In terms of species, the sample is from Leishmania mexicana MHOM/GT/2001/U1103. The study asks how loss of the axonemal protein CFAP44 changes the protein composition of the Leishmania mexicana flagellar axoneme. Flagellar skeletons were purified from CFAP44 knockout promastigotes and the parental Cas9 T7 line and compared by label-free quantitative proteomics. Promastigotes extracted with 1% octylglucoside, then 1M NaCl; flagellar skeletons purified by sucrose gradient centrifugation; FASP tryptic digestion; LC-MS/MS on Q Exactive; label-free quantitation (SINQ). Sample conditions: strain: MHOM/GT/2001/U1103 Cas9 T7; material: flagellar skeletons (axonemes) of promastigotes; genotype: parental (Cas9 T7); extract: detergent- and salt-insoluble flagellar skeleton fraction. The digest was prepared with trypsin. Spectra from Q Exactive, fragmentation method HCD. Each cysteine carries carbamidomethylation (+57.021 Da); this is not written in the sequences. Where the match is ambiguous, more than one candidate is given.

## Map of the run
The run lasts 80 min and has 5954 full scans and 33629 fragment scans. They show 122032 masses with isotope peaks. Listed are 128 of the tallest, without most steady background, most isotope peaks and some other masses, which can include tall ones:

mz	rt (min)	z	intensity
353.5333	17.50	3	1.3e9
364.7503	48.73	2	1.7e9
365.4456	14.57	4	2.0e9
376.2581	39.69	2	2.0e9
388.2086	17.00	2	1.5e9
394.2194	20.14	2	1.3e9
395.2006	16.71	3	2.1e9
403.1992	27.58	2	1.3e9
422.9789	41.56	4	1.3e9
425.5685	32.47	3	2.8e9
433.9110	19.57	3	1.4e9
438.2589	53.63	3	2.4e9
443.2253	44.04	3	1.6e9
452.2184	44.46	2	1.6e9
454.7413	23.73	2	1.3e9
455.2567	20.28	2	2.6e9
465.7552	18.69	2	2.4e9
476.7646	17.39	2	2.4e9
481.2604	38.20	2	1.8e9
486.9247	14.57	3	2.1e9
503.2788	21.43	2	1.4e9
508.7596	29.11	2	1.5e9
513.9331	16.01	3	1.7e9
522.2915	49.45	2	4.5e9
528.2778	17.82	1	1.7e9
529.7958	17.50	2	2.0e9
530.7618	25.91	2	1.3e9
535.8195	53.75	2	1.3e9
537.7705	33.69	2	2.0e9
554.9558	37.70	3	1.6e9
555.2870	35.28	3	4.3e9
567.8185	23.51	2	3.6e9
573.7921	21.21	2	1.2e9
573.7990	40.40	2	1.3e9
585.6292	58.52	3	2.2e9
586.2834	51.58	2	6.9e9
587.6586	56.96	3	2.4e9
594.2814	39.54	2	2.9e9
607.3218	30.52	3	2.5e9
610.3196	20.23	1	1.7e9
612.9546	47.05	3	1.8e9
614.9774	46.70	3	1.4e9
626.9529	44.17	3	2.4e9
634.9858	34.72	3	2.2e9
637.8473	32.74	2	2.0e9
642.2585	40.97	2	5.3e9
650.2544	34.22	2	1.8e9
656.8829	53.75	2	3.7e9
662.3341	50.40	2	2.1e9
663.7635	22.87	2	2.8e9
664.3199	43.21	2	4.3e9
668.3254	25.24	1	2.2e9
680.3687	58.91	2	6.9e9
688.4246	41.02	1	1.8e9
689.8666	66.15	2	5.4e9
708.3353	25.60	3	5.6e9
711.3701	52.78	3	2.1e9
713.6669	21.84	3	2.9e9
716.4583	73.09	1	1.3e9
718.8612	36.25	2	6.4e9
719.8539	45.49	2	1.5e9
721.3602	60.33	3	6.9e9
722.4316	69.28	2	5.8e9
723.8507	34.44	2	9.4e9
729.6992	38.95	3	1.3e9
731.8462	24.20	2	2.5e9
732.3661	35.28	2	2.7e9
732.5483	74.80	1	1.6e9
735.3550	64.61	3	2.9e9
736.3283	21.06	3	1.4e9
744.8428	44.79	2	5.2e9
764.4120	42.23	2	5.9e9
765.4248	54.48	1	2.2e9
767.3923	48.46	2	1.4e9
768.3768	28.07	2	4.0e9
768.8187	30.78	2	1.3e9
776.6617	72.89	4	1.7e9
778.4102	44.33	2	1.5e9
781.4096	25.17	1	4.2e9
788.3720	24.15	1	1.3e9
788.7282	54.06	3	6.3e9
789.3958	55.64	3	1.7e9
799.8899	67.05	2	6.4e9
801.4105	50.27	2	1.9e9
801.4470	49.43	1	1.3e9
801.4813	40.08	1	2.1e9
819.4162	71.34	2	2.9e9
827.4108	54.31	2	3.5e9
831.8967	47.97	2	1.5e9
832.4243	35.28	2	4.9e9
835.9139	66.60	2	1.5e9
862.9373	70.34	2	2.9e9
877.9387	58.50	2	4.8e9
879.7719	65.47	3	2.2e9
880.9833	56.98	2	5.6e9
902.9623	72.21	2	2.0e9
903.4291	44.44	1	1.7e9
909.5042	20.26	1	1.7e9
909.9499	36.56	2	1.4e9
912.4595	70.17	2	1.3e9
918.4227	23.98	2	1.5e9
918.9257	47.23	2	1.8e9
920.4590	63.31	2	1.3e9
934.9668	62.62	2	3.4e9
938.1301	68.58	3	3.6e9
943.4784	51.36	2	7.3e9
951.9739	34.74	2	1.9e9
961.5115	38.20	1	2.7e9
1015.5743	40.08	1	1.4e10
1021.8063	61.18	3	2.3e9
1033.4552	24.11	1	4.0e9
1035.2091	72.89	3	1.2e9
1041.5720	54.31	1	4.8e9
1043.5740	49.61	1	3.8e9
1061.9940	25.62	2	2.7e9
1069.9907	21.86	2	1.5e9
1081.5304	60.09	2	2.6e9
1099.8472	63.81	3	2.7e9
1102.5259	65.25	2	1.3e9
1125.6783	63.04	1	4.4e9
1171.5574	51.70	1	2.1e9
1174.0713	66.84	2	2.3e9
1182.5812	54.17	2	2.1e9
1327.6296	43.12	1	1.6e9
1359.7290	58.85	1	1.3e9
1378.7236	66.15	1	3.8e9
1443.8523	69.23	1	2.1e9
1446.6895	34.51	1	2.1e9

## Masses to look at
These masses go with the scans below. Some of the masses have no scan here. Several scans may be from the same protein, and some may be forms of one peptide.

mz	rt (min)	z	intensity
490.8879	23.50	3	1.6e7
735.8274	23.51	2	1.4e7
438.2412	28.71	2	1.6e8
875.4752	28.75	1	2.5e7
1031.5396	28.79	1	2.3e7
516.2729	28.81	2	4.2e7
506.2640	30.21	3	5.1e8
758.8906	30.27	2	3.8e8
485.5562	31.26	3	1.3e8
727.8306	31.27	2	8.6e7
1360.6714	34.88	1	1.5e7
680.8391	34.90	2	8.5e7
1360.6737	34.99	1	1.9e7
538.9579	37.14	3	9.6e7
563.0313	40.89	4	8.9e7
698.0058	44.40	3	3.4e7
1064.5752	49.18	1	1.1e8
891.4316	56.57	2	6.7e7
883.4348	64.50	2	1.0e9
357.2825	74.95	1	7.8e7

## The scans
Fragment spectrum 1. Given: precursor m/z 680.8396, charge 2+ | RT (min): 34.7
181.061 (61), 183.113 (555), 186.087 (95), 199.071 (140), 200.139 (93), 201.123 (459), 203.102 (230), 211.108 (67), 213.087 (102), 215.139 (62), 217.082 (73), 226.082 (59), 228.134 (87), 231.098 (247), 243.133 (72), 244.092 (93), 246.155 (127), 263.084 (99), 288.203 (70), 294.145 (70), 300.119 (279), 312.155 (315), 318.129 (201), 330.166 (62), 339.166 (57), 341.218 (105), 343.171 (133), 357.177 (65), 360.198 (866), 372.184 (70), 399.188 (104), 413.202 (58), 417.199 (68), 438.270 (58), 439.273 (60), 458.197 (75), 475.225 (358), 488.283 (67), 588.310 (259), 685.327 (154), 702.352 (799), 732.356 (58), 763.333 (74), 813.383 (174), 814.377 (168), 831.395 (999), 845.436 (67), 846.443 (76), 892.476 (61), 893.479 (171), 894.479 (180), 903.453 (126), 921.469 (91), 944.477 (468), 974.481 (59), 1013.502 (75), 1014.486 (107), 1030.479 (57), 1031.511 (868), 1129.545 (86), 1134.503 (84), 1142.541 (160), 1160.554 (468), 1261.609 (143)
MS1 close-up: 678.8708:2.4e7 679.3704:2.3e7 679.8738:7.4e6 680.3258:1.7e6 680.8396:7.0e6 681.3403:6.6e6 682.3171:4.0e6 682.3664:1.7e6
Assignments:
y2 +AR: 246.16
y3 +N: 360.20
y4 +D: 475.23
y5 +L: 588.31
y6 +N: 702.35
y7 +E: 831.40
y8 +L: 944.48
y9 +S: 1031.51
y10 +E: 1160.55
y11 +T: 1261.61
b2 +VT: 201.12
b3 +E: 330.17
b4 +S: 417.20
y3-NH3: 343.17
y4-NH3: 458.20
y6-NH3: 685.33
y7-H2O: 813.38
y9-H2O: 1013.50
y9-NH3: 1014.49
y10-H2O: 1142.54
b2-H2O: 183.11
b3-H2O: 312.16
b4-H2O: 399.19
NA internal: 186.09
ES-H2O internal: 199.07
NL-CO internal: 200.14
TE-CO internal: 203.10
TE-H2O internal: 213.09
LE-CO internal: 215.14
ES internal: 217.08
EN-H2O internal: 226.08
NL internal: 228.13
TE internal: 231.10
LE internal: 243.13
EN internal: 244.09
TES-H2O internal: 300.12
TES internal: 318.13
LEN-H2O internal: 339.17
LEN internal: 357.18
Top hit: VTESLENLDNAR
Estimated confidence: almost certain
Protein: Flagellar attachment zone protein 1 conserved domain-containing protein (LMXM_26_1960, E9AYH6)

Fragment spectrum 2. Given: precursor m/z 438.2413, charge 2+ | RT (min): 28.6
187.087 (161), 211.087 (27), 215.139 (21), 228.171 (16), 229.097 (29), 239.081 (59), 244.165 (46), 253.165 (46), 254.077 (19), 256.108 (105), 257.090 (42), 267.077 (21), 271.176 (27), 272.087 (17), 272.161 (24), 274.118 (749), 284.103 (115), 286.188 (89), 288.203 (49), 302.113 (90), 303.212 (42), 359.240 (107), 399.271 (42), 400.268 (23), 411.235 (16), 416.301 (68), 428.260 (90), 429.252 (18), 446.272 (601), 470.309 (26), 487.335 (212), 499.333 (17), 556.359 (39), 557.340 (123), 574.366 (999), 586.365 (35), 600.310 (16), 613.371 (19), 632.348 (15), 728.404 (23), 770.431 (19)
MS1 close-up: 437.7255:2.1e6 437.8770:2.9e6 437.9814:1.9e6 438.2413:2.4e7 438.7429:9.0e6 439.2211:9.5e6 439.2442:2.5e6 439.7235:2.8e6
Assignments:
y2 +RK: 303.21
y3 +L: 416.30
y4 +A: 487.34
y5 +S: 574.37
b2 +DW: 302.11
y2-NH3: 286.19
y3-NH3: 399.27
y4-NH3: 470.31
y5-H2O: 556.36
y5-NH3: 557.34
b2-H2O: 284.10
a2: 274.12
SAL internal: 272.16
SALR internal: 428.26
Top hit: DWSALRK
Estimated confidence: almost certain
Protein: Flagellar attachment zone protein 1 conserved domain-containing protein (LMXM_26_1960, E9AYH6)

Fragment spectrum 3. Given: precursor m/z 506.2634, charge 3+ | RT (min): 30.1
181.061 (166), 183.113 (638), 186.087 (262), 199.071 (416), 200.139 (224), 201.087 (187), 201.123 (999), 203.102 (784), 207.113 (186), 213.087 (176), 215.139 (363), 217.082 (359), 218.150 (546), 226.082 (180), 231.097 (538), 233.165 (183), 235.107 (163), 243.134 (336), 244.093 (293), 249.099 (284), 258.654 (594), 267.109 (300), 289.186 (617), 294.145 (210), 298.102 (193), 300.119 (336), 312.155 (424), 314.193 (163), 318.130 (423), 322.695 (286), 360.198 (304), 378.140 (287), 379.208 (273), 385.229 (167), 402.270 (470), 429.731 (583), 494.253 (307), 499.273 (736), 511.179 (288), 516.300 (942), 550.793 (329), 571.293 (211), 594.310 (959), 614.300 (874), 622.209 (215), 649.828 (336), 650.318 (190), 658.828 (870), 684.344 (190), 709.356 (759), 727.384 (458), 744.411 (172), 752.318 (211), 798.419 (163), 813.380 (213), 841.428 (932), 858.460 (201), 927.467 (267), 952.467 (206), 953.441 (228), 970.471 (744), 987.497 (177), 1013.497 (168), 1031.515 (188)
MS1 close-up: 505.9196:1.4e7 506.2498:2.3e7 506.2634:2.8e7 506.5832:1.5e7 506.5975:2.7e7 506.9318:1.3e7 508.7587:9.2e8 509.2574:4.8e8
Against scan 1, this peptide measures about 156.10 Da heavier. Shared peaks include scan 1's b2. Shifted by that mass: scan 1's y3 to 516.30 (y4 here), y5 to 744.41 (y6 here), y6 to 858.46 (y7 here), y7 to 987.50 (y8 here).
Assignments:
y4: 516.30
y4++: 258.65
y6 +LD: 744.41
y7 +N: 858.46
y7++: 429.73
y8 +E: 987.50
y8++: 494.25
y9++ +L: 550.79
y10++ +S: 594.31
y11++ +E: 658.83
y12++ +T: 709.36
b2 +VT: 201.12
y2-NH3: 314.19
y3-NH3: 385.23
y4-NH3: 499.27
y5-NH3: 614.30
y6-NH3: 727.38
y7-NH3: 841.43
y8-NH3: 970.47
y11-H2O++: 649.83
y11-NH3++: 650.32
b2-H2O: 183.11
b3-H2O: 312.16
NA internal: 186.09
ES-H2O internal: 199.07
TE-CO internal: 203.10
TE-H2O internal: 213.09
LE-CO internal: 215.14
ES internal: 217.08
EN-H2O internal: 226.08
TE internal: 231.10
LE internal: 243.13
EN internal: 244.09
TES-H2O internal: 300.12
TES internal: 318.13
Top hit: VTESLENLDNARR
Estimated confidence: almost certain
Protein: Flagellar attachment zone protein 1 conserved domain-containing protein (LMXM_26_1960, E9AYH6)

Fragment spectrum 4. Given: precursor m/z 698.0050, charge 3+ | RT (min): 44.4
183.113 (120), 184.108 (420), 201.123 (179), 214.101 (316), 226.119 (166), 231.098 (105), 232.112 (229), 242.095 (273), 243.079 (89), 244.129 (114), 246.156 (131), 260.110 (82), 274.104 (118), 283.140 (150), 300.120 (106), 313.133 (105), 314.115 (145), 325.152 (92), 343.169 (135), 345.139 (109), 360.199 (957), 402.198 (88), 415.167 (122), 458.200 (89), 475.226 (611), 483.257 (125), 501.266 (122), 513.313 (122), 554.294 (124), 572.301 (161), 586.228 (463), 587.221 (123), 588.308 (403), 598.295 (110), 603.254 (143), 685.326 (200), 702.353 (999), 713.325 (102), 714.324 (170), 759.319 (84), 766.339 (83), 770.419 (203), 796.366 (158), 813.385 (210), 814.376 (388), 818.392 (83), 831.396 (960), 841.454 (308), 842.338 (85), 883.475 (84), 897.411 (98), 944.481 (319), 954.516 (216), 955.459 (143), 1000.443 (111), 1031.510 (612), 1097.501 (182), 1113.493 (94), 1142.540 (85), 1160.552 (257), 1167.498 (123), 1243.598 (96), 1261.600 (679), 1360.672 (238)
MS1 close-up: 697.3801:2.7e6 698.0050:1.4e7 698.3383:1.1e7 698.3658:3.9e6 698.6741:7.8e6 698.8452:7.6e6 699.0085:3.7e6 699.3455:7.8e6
Relative to scan 1, this peptide measures about 731.33 Da heavier. Recurring here: scan 1's y2, y3, y4, y5, y6, y8, y9 and y10.
Assignments:
y2 +AR: 246.16
y3 +N: 360.20
y4 +D: 475.23
y5 +L: 588.31
y6 +N: 702.35
y8 +LE: 944.48
y9 +S: 1031.51
y10 +E: 1160.55
y12 +VT: 1360.67
b2 +QM: 260.11
b8: 831.40
b12: 1261.60
y3-NH3: 343.17
y4-NH3: 458.20
y6-NH3: 685.33
y10-H2O: 1142.54
b2-H2O: 242.10
b2-NH3: 243.08
b3-H2O: 313.13
b3-NH3: 314.12
b4-NH3: 415.17
b6-H2O: 586.23
b7-H2O: 714.32
b8-H2O: 813.39
b8-NH3: 814.38
b12-H2O: 1243.60
a2: 232.11
VT-H2O internal: 183.11
VT internal: 201.12
TE internal: 231.10
DK internal: 244.13
ATGD internal: 345.14
TGDK internal: 402.20
Top hit: QMATGDKVTESLENLDNAR
Estimated confidence: almost certain
Protein: Flagellar attachment zone protein 1 conserved domain-containing protein (LMXM_26_1960, E9AYH6)
Further peaks fit a co-eluting peptide: ASDPALAAADAVAPR (2+), giving b3 274.10, y5 513.31, y8 770.42, y9 841.45

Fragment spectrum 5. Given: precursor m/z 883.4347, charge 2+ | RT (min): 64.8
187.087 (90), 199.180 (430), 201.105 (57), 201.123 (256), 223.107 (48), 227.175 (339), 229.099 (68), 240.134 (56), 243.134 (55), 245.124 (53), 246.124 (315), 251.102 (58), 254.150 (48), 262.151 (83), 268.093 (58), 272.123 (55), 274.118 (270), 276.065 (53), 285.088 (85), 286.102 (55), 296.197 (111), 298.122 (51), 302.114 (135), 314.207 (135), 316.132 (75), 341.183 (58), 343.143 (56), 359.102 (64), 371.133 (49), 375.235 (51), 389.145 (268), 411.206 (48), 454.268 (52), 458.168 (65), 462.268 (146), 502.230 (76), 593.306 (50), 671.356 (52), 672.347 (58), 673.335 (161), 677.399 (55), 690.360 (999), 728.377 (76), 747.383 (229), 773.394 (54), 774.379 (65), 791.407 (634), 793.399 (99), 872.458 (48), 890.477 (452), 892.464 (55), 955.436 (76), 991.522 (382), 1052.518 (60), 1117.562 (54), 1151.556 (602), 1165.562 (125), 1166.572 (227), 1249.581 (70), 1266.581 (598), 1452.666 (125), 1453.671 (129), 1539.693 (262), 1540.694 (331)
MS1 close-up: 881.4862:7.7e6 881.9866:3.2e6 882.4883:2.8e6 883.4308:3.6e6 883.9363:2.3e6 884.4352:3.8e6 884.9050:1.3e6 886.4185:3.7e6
Assignments:
y2 +SR: 262.15
y3 +L: 375.24
y4 +S: 462.27
y5 +M: 593.31
y6 +P: 690.36
y7 +T: 791.41
y8 +V: 890.48
y9 +T: 991.52
y10 +C: 1151.56
y11 +D: 1266.58
y12 +W: 1452.67
y13 +S: 1539.69
b2 +IL: 227.18
b3 +S: 314.21
y2-NH3: 245.12
y6-H2O: 672.35
y6-NH3: 673.34
y7-H2O: 773.39
y7-NH3: 774.38
y8-H2O: 872.46
b3-H2O: 296.20
a2: 199.18
PM-CO internal: 201.11
LS internal: 201.12
PM internal: 229.10
SW-CO internal: 246.12
SW internal: 274.12
DC internal: 276.07
PMS-H2O internal: 298.12
WD internal: 302.11
PMS internal: 316.13
SWD-H2O internal: 371.13
SWD internal: 389.15
LSWD internal: 502.23
y12 iso1: 1453.67
y13 iso1: 1540.69
Top hit: ILSWDCTVTPMSLSR
Estimated confidence: almost certain
Protein: Flagellar attachment zone protein 1 conserved domain-containing protein (LMXM_26_1960, E9AYH6)

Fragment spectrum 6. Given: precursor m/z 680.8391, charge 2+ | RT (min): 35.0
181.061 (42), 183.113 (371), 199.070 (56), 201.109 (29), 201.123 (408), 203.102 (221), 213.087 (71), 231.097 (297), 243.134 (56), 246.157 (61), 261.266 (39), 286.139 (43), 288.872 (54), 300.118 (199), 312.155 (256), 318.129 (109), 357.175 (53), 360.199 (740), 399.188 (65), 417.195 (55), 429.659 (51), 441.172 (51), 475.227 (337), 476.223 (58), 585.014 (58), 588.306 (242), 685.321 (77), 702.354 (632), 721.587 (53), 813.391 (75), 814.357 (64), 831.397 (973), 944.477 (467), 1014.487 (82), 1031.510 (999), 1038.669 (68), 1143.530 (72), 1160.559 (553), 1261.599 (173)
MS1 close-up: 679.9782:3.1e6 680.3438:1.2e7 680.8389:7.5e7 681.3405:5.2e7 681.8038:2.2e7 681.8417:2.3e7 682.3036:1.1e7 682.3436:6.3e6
The same precursor as scan 1 and at about the same time. The peaks in common include scan 1's y4, y5, y6, y7, y8, y9, y10 and y11.
Assignments:
y2 +AR: 246.16
y3 +N: 360.20
y4 +D: 475.23
y5 +L: 588.31
y6 +N: 702.35
y7 +E: 831.40
y8 +L: 944.48
y9 +S: 1031.51
y10 +E: 1160.56
y11 +T: 1261.60
b2 +VT: 201.12
b4 +ES: 417.20
y6-NH3: 685.32
y7-H2O: 813.39
y7-NH3: 814.36
y9-NH3: 1014.49
y10-NH3: 1143.53
b2-H2O: 183.11
b3-H2O: 312.16
b4-H2O: 399.19
TE-CO internal: 203.10
TE-H2O internal: 213.09
TE internal: 231.10
LE internal: 243.13
TES-H2O internal: 300.12
TES internal: 318.13
LEN internal: 357.18
Top hit: VTESLENLDNAR
Estimated confidence: almost certain
Protein: Flagellar attachment zone protein 1 conserved domain-containing protein (LMXM_26_1960, E9AYH6)

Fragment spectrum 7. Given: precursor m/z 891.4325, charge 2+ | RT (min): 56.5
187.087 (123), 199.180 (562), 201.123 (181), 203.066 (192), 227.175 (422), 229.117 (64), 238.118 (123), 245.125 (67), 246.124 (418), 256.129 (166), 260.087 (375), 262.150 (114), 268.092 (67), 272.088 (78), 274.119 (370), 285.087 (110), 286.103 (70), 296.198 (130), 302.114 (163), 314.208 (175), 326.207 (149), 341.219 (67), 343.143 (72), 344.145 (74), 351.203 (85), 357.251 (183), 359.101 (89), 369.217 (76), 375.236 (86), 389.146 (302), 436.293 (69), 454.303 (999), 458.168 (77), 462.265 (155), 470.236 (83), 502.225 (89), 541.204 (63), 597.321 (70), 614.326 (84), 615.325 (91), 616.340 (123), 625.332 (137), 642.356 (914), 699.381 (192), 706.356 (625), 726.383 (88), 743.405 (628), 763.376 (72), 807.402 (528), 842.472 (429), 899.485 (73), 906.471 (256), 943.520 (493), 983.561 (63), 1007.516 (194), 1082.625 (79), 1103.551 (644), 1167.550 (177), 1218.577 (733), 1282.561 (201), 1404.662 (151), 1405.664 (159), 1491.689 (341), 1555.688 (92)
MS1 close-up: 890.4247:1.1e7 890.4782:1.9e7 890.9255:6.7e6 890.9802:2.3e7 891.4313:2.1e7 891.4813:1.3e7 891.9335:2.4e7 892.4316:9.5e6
Against scan 5, this peptide measures about 16.00 Da heavier. Recurring here: scan 5's b2, b3, y2, y3 and y4. Moved by the same mass: that scan's y6 to 706.36, y7 to 807.40, y8 to 906.47, y9 to 1007.52, y10 to 1167.55.
Assignments:
y2 +SR: 262.15
y3 +L: 375.24
y4 +S: 462.27
y6 +PM(ox): 706.36
y7 +T: 807.40
y8 +V: 906.47
y9 +T: 1007.52
y10 +C: 1167.55
y13 +SWD: 1555.69
b2 +IL: 227.18
b3 +S: 314.21
y2-NH3: 245.13
y6-CH4SO: 642.36
y7-CH4SO: 743.41
y8-CH4SO: 842.47
y9-CH4SO: 943.52
y10-CH4SO: 1103.55
y11-CH4SO: 1218.58
y12-CH4SO: 1404.66
y13-CH4SO: 1491.69
b3-H2O: 296.20
a2: 199.18
SWD internal: 389.15
y12-CH4SO iso1: 1405.66
Top hit: ILSWDCTVTPM(ox)SLSR
Estimated confidence: almost certain
Protein: Flagellar attachment zone protein 1 conserved domain-containing protein (LMXM_26_1960, E9AYH6)

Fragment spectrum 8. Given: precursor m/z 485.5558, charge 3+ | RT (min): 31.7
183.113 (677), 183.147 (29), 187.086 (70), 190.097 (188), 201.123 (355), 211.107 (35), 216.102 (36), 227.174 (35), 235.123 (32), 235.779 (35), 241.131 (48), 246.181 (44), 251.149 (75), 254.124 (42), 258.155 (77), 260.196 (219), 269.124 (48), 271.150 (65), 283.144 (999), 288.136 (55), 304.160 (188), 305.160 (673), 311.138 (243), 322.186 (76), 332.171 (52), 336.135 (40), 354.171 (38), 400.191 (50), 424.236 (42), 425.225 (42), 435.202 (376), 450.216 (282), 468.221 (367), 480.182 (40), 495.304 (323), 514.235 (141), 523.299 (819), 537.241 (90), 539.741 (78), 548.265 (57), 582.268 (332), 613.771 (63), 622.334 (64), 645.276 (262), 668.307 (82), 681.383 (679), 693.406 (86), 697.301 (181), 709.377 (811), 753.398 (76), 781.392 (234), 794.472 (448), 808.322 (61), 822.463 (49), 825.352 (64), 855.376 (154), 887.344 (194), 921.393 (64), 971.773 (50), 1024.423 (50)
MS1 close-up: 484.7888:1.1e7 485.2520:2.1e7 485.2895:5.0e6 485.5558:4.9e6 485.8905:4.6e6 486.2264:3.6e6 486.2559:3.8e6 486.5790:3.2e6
Assignments:
y2 +ER: 304.16
y3 +M: 435.20
y4 +F: 582.27
y5 +D: 697.30
y6 +Q: 825.35
y9++ +MNR: 613.77
y6-NH3: 808.32
y8-NH3++: 539.74
b2-H2O: 211.11
b7-H2O: 855.38
a2: 201.12
Top hit: EVMNRQDFMER
Estimated confidence: almost certain
Protein: Flagellar attachment zone protein 1 conserved domain-containing protein (LMXM_26_1960, E9AYH6)

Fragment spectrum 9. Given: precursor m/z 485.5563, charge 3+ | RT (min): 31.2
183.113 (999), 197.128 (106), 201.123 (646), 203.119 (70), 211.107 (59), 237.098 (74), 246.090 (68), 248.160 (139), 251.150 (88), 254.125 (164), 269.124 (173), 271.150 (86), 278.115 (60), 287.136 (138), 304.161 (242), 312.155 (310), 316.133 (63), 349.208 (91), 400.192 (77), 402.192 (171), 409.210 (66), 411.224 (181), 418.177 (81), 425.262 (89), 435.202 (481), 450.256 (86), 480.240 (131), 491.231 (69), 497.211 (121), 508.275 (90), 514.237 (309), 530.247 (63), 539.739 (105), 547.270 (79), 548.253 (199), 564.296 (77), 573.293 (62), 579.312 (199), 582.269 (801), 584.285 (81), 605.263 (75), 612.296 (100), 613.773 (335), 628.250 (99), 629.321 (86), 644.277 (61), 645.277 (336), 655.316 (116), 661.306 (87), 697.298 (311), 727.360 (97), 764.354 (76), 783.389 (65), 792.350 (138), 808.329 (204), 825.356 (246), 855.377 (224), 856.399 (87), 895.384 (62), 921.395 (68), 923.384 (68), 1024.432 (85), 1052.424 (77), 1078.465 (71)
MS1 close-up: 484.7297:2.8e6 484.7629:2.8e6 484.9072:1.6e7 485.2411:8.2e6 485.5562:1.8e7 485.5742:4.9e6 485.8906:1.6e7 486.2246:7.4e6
The same precursor as scan 8. Shared peaks include that scan's y2, y3, y4, y5, y6 and y9++.
Assignments:
y2 +ER: 304.16
y3 +M: 435.20
y4 +F: 582.27
y5 +D: 697.30
y6 +Q: 825.36
y7++ +R: 491.23
y8++ +N: 548.25
y9++ +M: 613.77
y2-NH3: 287.14
y3-NH3: 418.18
y6-NH3: 808.33
y8-NH3: 1078.47
y8-NH3++: 539.74
y9-NH3++: 605.26
b2-H2O: 211.11
b5-H2O: 612.30
b7-H2O: 855.38
a2: 201.12
MN internal: 246.09
NR internal: 271.15
RQD internal: 400.19
MNR internal: 402.19
NRQD internal: 514.24
MNRQ internal: 530.25
Top hit: EVMNRQDFMER
Estimated confidence: almost certain
Protein: Flagellar attachment zone protein 1 conserved domain-containing protein (LMXM_26_1960, E9AYH6)
Further peaks fit a co-eluting peptide: VPVDPAM(ox)YNTTTK (3+), giving b2 197.13, y2 248.16, y3 349.21, b4 411.22, y4 450.26, b5 508.28, y5 564.30, b6 579.31, y6 727.36

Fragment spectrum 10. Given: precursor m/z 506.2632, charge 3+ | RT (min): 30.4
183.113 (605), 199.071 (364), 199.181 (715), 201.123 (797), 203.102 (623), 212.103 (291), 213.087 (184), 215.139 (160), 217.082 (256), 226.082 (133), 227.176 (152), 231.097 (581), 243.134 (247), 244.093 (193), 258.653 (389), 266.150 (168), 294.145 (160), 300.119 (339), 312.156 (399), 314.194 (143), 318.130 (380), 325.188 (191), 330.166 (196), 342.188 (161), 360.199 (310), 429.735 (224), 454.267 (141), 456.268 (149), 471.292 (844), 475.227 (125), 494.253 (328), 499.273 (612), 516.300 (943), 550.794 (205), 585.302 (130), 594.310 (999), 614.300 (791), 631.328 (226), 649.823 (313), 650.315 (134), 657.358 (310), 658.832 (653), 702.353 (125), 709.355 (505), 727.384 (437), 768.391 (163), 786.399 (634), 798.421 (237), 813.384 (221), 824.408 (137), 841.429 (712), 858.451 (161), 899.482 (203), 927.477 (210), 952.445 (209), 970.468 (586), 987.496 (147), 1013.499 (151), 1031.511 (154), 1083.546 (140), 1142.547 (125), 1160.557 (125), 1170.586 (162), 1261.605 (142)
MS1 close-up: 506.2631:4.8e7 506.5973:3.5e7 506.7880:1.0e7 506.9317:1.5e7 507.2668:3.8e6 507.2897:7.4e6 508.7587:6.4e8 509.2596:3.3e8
Same precursor as scan 3 and at about the same time. The peaks in common include scan 3's y7, y7++, y8, y8++, y9++, y10++, y11++ and y12++.
Assignments:
y4: 516.30
y4++: 258.65
y5 +D: 631.33
y7 +NL: 858.45
y7++: 429.74
y8 +E: 987.50
y8++: 494.25
y9++ +L: 550.79
y10++ +S: 594.31
y11++ +E: 658.83
y12++ +T: 709.36
b2 +VT: 201.12
b3 +E: 330.17
y2-NH3: 314.19
y4-NH3: 499.27
y5-NH3: 614.30
y6-NH3: 727.38
y7-NH3: 841.43
y8-NH3: 970.47
y9-NH3: 1083.55
y10-NH3: 1170.59
y10-H2O++: 585.30
y11-H2O++: 649.82
y11-NH3++: 650.32
b2-H2O: 183.11
b3-H2O: 312.16
ES-H2O internal: 199.07
TE-CO internal: 203.10
TE-H2O internal: 213.09
LE-CO internal: 215.14
ES internal: 217.08
EN-H2O internal: 226.08
TE internal: 231.10
LE internal: 243.13
EN internal: 244.09
TES-H2O internal: 300.12
TES internal: 318.13
NAR internal: 342.19
Top hit: VTESLENLDNARR
Estimated confidence: almost certain
Protein: Flagellar attachment zone protein 1 conserved domain-containing protein (LMXM_26_1960, E9AYH6)

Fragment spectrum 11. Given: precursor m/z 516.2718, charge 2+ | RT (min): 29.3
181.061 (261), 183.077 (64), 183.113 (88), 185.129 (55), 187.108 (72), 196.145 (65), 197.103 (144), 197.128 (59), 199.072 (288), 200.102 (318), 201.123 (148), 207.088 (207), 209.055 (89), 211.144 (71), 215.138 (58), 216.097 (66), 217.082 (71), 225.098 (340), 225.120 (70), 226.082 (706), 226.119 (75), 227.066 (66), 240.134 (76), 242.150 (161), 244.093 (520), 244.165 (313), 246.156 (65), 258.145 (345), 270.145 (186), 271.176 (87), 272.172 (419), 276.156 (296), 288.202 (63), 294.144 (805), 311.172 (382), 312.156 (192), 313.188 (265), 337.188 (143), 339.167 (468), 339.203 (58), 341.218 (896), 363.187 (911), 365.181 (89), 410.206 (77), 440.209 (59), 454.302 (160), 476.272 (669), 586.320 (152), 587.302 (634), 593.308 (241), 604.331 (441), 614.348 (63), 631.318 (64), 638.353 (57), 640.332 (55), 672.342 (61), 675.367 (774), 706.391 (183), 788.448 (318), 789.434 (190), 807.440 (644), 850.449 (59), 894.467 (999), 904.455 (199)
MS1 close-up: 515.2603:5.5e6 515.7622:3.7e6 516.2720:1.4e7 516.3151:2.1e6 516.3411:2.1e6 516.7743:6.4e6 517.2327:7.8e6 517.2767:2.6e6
Assignments:
y2 +EK: 276.16
y3 +S: 363.19
y4 +L: 476.27
y5 +Q: 604.33
y6 +A: 675.37
y7 +L: 788.45
b2 +EN: 244.09
y2-H2O: 258.15
y5-H2O: 586.32
y5-NH3: 587.30
b2-H2O: 226.08
b2-NH3: 227.07
b3-H2O: 339.17
b4-H2O: 410.21
a2: 216.10
LAQ internal: 313.19
Top hit: ENLAQLSEK
Estimated confidence: almost certain
Protein: Flagellar attachment zone protein 1 conserved domain-containing protein (LMXM_26_1960, E9AYH6)

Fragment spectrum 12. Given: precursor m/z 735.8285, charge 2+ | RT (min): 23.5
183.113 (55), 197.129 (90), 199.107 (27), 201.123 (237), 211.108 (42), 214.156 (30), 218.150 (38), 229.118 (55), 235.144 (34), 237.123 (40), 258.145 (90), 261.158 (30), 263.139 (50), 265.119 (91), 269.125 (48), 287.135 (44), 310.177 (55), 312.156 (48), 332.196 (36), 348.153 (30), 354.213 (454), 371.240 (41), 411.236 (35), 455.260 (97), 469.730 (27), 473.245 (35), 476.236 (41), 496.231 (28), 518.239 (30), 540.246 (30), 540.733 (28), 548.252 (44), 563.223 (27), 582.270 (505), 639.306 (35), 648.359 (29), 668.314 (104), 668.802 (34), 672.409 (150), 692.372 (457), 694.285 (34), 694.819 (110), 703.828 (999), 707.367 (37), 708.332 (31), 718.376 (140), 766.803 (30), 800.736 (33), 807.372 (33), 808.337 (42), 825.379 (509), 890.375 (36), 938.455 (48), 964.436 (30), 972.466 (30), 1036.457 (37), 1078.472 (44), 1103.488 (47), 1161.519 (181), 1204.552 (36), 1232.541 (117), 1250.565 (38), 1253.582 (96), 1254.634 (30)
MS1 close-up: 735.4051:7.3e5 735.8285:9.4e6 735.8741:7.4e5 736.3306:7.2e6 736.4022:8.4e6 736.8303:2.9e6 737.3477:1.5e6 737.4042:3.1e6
Assignments:
y4: 582.27
y8++: 548.25
b2 +EV: 229.12
b8: 1036.46
y2-NH3: 287.14
y6-NH3: 808.34
y7-NH3: 964.44
y8-NH3: 1078.47
b2-H2O: 211.11
b3-CH4SO: 312.16
b7-CH4SO: 825.38
b9-CH4SO: 1103.49
b10-CH4SO: 1232.54
a2: 201.12
a3: 348.15
p-CH4SO++: 703.83
Top hit: EVM(ox)NRQDFMER
Estimated confidence: highly likely
Protein: Flagellar attachment zone protein 1 conserved domain-containing protein (LMXM_26_1960, E9AYH6)

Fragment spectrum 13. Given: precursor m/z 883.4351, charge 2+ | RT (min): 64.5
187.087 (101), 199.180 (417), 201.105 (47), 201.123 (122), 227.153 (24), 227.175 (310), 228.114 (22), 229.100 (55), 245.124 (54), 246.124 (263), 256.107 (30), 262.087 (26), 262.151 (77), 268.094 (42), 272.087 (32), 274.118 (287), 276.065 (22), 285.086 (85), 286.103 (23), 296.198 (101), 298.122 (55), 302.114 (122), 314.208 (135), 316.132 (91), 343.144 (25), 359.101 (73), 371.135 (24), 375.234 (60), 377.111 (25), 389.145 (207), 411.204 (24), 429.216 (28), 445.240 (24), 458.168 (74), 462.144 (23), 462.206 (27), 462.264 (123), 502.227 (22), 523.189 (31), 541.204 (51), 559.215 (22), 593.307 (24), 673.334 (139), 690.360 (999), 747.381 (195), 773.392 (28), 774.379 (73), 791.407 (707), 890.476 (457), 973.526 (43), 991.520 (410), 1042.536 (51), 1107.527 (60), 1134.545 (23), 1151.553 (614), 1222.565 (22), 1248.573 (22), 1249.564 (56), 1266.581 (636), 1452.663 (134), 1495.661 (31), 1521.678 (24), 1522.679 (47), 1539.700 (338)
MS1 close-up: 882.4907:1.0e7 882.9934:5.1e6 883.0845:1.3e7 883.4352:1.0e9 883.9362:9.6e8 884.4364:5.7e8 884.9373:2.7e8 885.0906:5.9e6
The same precursor as scan 5 and at about the same time. Shared peaks include scan 5's y6, y7, y8, y9, y10, y11, y12 and y13.
Assignments:
y2 +SR: 262.15
y3 +L: 375.23
y4 +S: 462.26
y5 +M: 593.31
y6 +P: 690.36
y7 +T: 791.41
y8 +V: 890.48
y9 +T: 991.52
y10 +C: 1151.55
y11 +D: 1266.58
y12 +W: 1452.66
y13 +S: 1539.70
b2 +IL: 227.18
b3 +S: 314.21
y2-NH3: 245.12
y4-NH3: 445.24
y6-NH3: 673.33
y7-H2O: 773.39
y7-NH3: 774.38
y11-H2O: 1248.57
y11-NH3: 1249.56
y13-H2O: 1521.68
b3-H2O: 296.20
a2: 199.18
PM-CO internal: 201.11
LS internal: 201.12
PM internal: 229.10
SW-CO internal: 246.12
SW-H2O internal: 256.11
CT internal: 262.09
SW internal: 274.12
DC internal: 276.07
PMS-H2O internal: 298.12
WD internal: 302.11
PMS internal: 316.13
DCT-H2O internal: 359.10
SWD-H2O internal: 371.14
DCT internal: 377.11
SWD internal: 389.15
VTPM internal: 429.22
WDC internal: 462.14
LSWD internal: 502.23
Top hit: ILSWDCTVTPMSLSR
Estimated confidence: almost certain
Protein: Flagellar attachment zone protein 1 conserved domain-containing protein (LMXM_26_1960, E9AYH6)

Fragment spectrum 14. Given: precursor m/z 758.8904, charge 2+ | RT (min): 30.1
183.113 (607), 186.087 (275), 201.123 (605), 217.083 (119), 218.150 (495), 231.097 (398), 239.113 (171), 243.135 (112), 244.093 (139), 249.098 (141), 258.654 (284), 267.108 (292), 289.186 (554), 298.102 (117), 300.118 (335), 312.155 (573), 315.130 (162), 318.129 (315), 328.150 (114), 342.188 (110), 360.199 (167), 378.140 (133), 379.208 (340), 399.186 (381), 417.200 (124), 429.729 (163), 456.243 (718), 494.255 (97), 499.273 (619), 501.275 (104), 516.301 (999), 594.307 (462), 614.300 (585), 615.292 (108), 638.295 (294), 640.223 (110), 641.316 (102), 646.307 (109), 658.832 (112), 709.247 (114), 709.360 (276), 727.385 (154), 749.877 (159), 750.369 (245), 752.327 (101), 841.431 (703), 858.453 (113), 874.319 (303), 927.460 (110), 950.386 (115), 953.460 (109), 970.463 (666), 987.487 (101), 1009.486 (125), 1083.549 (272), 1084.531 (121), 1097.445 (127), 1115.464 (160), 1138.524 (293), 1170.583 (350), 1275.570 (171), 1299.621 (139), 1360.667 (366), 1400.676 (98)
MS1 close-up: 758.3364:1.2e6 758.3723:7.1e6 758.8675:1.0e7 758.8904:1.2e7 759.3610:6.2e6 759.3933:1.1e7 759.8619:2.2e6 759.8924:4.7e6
Same neutral mass as scan 10, in a different charge state and at about the same time. The peaks in common include that scan's y4, y7, y7++, y8, y8++, y10++, y11++ and y12++.
Assignments:
y4: 516.30
y7 +NLD: 858.45
y7++: 429.73
y8 +E: 987.49
y8++: 494.26
y10++ +SL: 594.31
y11++ +E: 658.83
y12++ +T: 709.36
b2 +VT: 201.12
b4 +ES: 417.20
y4-NH3: 499.27
y5-NH3: 614.30
y6-NH3: 727.39
y7-NH3: 841.43
y8-NH3: 970.46
y9-NH3: 1083.55
y10-NH3: 1170.58
y11-NH3: 1299.62
y12-NH3: 1400.68
b2-H2O: 183.11
b3-H2O: 312.16
b4-H2O: 399.19
b6-H2O: 641.32
p-H2O++: 749.88
p-NH3++: 750.37
NA internal: 186.09
ES internal: 217.08
TE internal: 231.10
LE internal: 243.14
EN internal: 244.09
TES-H2O internal: 300.12
TES internal: 318.13
NAR internal: 342.19
Top hit: VTESLENLDNARR
Estimated confidence: almost certain
Protein: Flagellar attachment zone protein 1 conserved domain-containing protein (LMXM_26_1960, E9AYH6)
Further peaks fit a co-eluting peptide: LQHEEDESFIAAK (2+), giving y2 218.15, y3 289.19, b3 379.21, y9 1009.49, b9 1115.46, y10 1138.52

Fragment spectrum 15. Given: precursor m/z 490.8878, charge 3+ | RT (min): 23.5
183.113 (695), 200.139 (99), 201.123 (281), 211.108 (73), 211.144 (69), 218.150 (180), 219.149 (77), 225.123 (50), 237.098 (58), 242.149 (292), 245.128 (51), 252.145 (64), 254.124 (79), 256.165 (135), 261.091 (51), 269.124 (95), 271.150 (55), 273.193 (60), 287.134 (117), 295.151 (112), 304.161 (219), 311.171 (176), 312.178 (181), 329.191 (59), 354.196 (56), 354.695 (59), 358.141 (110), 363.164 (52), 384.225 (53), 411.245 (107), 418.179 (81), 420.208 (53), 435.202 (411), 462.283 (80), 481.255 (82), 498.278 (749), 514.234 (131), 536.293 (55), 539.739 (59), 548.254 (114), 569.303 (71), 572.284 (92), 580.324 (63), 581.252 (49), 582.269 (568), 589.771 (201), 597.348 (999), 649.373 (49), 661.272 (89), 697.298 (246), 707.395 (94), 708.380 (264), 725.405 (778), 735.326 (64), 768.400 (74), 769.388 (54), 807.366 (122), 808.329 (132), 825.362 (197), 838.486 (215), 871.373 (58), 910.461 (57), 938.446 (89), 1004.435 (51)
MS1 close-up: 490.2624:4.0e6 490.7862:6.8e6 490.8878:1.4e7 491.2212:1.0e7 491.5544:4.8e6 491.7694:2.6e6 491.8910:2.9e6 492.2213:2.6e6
Compared with scan 9, the neutral mass is about 15.99 Da heavier. Shared peaks include that scan's y2, y3, y4, y5, y6 and y8++.
Assignments:
y2 +ER: 304.16
y3 +M: 435.20
y4 +F: 582.27
y5 +D: 697.30
y6 +Q: 825.36
y8++ +NR: 548.25
y2-NH3: 287.13
y3-NH3: 418.18
y6-NH3: 808.33
y8-NH3++: 539.74
b2-H2O: 211.11
b3-H2O: 358.14
b7-H2O: 871.37
a2: 201.12
NRQD internal: 514.23
Top hit: EVM(ox)NRQDFMER
Estimated confidence: almost certain
Protein: Flagellar attachment zone protein 1 conserved domain-containing protein (LMXM_26_1960, E9AYH6)

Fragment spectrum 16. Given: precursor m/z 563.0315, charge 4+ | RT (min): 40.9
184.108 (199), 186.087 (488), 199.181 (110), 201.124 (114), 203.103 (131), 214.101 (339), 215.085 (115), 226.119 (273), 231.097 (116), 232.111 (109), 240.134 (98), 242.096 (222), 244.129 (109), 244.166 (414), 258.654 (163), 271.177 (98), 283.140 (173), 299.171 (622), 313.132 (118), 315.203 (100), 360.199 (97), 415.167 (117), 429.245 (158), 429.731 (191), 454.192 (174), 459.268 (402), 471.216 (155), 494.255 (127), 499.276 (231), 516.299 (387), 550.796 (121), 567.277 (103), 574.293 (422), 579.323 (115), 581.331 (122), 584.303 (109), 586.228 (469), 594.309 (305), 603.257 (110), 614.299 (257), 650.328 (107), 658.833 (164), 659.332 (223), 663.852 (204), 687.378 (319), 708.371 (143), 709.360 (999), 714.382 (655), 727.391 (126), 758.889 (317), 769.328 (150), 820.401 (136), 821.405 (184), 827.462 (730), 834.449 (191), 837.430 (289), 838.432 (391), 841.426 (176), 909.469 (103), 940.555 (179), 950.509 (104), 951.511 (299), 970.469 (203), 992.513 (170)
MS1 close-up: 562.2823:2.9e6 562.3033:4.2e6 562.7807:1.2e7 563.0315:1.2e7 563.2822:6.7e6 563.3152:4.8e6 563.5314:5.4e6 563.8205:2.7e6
Assignments:
y4: 516.30
y4++: 258.65
y7++ +NLD: 429.73
y8++ +E: 494.26
y9++ +L: 550.80
y10++ +S: 594.31
y11++ +E: 658.83
y12++ +T: 709.36
y13++ +V: 758.89
y4-NH3: 499.28
y5-NH3: 614.30
y6-NH3: 727.39
y7-NH3: 841.43
y8-NH3: 970.47
b2-H2O: 242.10
b3-H2O: 313.13
b4-NH3: 415.17
b6-H2O: 586.23
a2: 232.11
y11++ iso1: 659.33
Top hit: QMATGDKVTESLENLDNARR isolated at M+1
Estimated confidence: highly likely
Protein: Flagellar attachment zone protein 1 conserved domain-containing protein (LMXM_26_1960, E9AYH6)

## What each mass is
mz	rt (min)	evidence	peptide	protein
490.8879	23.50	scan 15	EVM(ox)NRQDFMER	Flagellar attachment zone protein 1 conserved domain-containing protein (E9AYH6)
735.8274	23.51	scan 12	EVM(ox)NRQDFMER	Flagellar attachment zone protein 1 conserved domain-containing protein (E9AYH6)
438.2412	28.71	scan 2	DWSALRK	Flagellar attachment zone protein 1 conserved domain-containing protein (E9AYH6)
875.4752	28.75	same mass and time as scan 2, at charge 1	DWSALRK	Flagellar attachment zone protein 1 conserved domain-containing protein (E9AYH6)
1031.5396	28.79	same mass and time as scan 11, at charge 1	ENLAQLSEK	Flagellar attachment zone protein 1 conserved domain-containing protein (E9AYH6)
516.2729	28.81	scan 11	ENLAQLSEK	Flagellar attachment zone protein 1 conserved domain-containing protein (E9AYH6)
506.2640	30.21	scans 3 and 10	VTESLENLDNARR	Flagellar attachment zone protein 1 conserved domain-containing protein (E9AYH6)
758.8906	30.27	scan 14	VTESLENLDNARR	Flagellar attachment zone protein 1 conserved domain-containing protein (E9AYH6)
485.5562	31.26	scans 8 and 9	EVMNRQDFMER	Flagellar attachment zone protein 1 conserved domain-containing protein (E9AYH6)
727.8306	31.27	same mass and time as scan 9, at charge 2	EVMNRQDFMER	Flagellar attachment zone protein 1 conserved domain-containing protein (E9AYH6)
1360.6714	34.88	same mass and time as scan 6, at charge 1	VTESLENLDNAR	Flagellar attachment zone protein 1 conserved domain-containing protein (E9AYH6)
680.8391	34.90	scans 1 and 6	VTESLENLDNAR	Flagellar attachment zone protein 1 conserved domain-containing protein (E9AYH6)
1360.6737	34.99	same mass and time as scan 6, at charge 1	VTESLENLDNAR	Flagellar attachment zone protein 1 conserved domain-containing protein (E9AYH6)
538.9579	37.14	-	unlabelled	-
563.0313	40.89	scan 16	QMATGDKVTESLENLDNARR isolated at M+1	Flagellar attachment zone protein 1 conserved domain-containing protein (E9AYH6)
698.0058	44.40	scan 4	QMATGDKVTESLENLDNAR	Flagellar attachment zone protein 1 conserved domain-containing protein (E9AYH6)
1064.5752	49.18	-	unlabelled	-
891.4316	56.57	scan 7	ILSWDCTVTPM(ox)SLSR	Flagellar attachment zone protein 1 conserved domain-containing protein (E9AYH6)
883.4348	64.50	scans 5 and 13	ILSWDCTVTPMSLSR	Flagellar attachment zone protein 1 conserved domain-containing protein (E9AYH6)
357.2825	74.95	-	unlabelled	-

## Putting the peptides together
- Scans 1, 2, 3, 4, 5, 6, 7, 8, 9, 10, 11, 12, 13, 14, 15 and 16: 8 peptides of Flagellar attachment zone protein 1 conserved domain-containing protein (LMXM_26_1960, E9AYH6). These scans cover residues 111-119, 138-157, 166-172 and 204-229 of its 801 residues.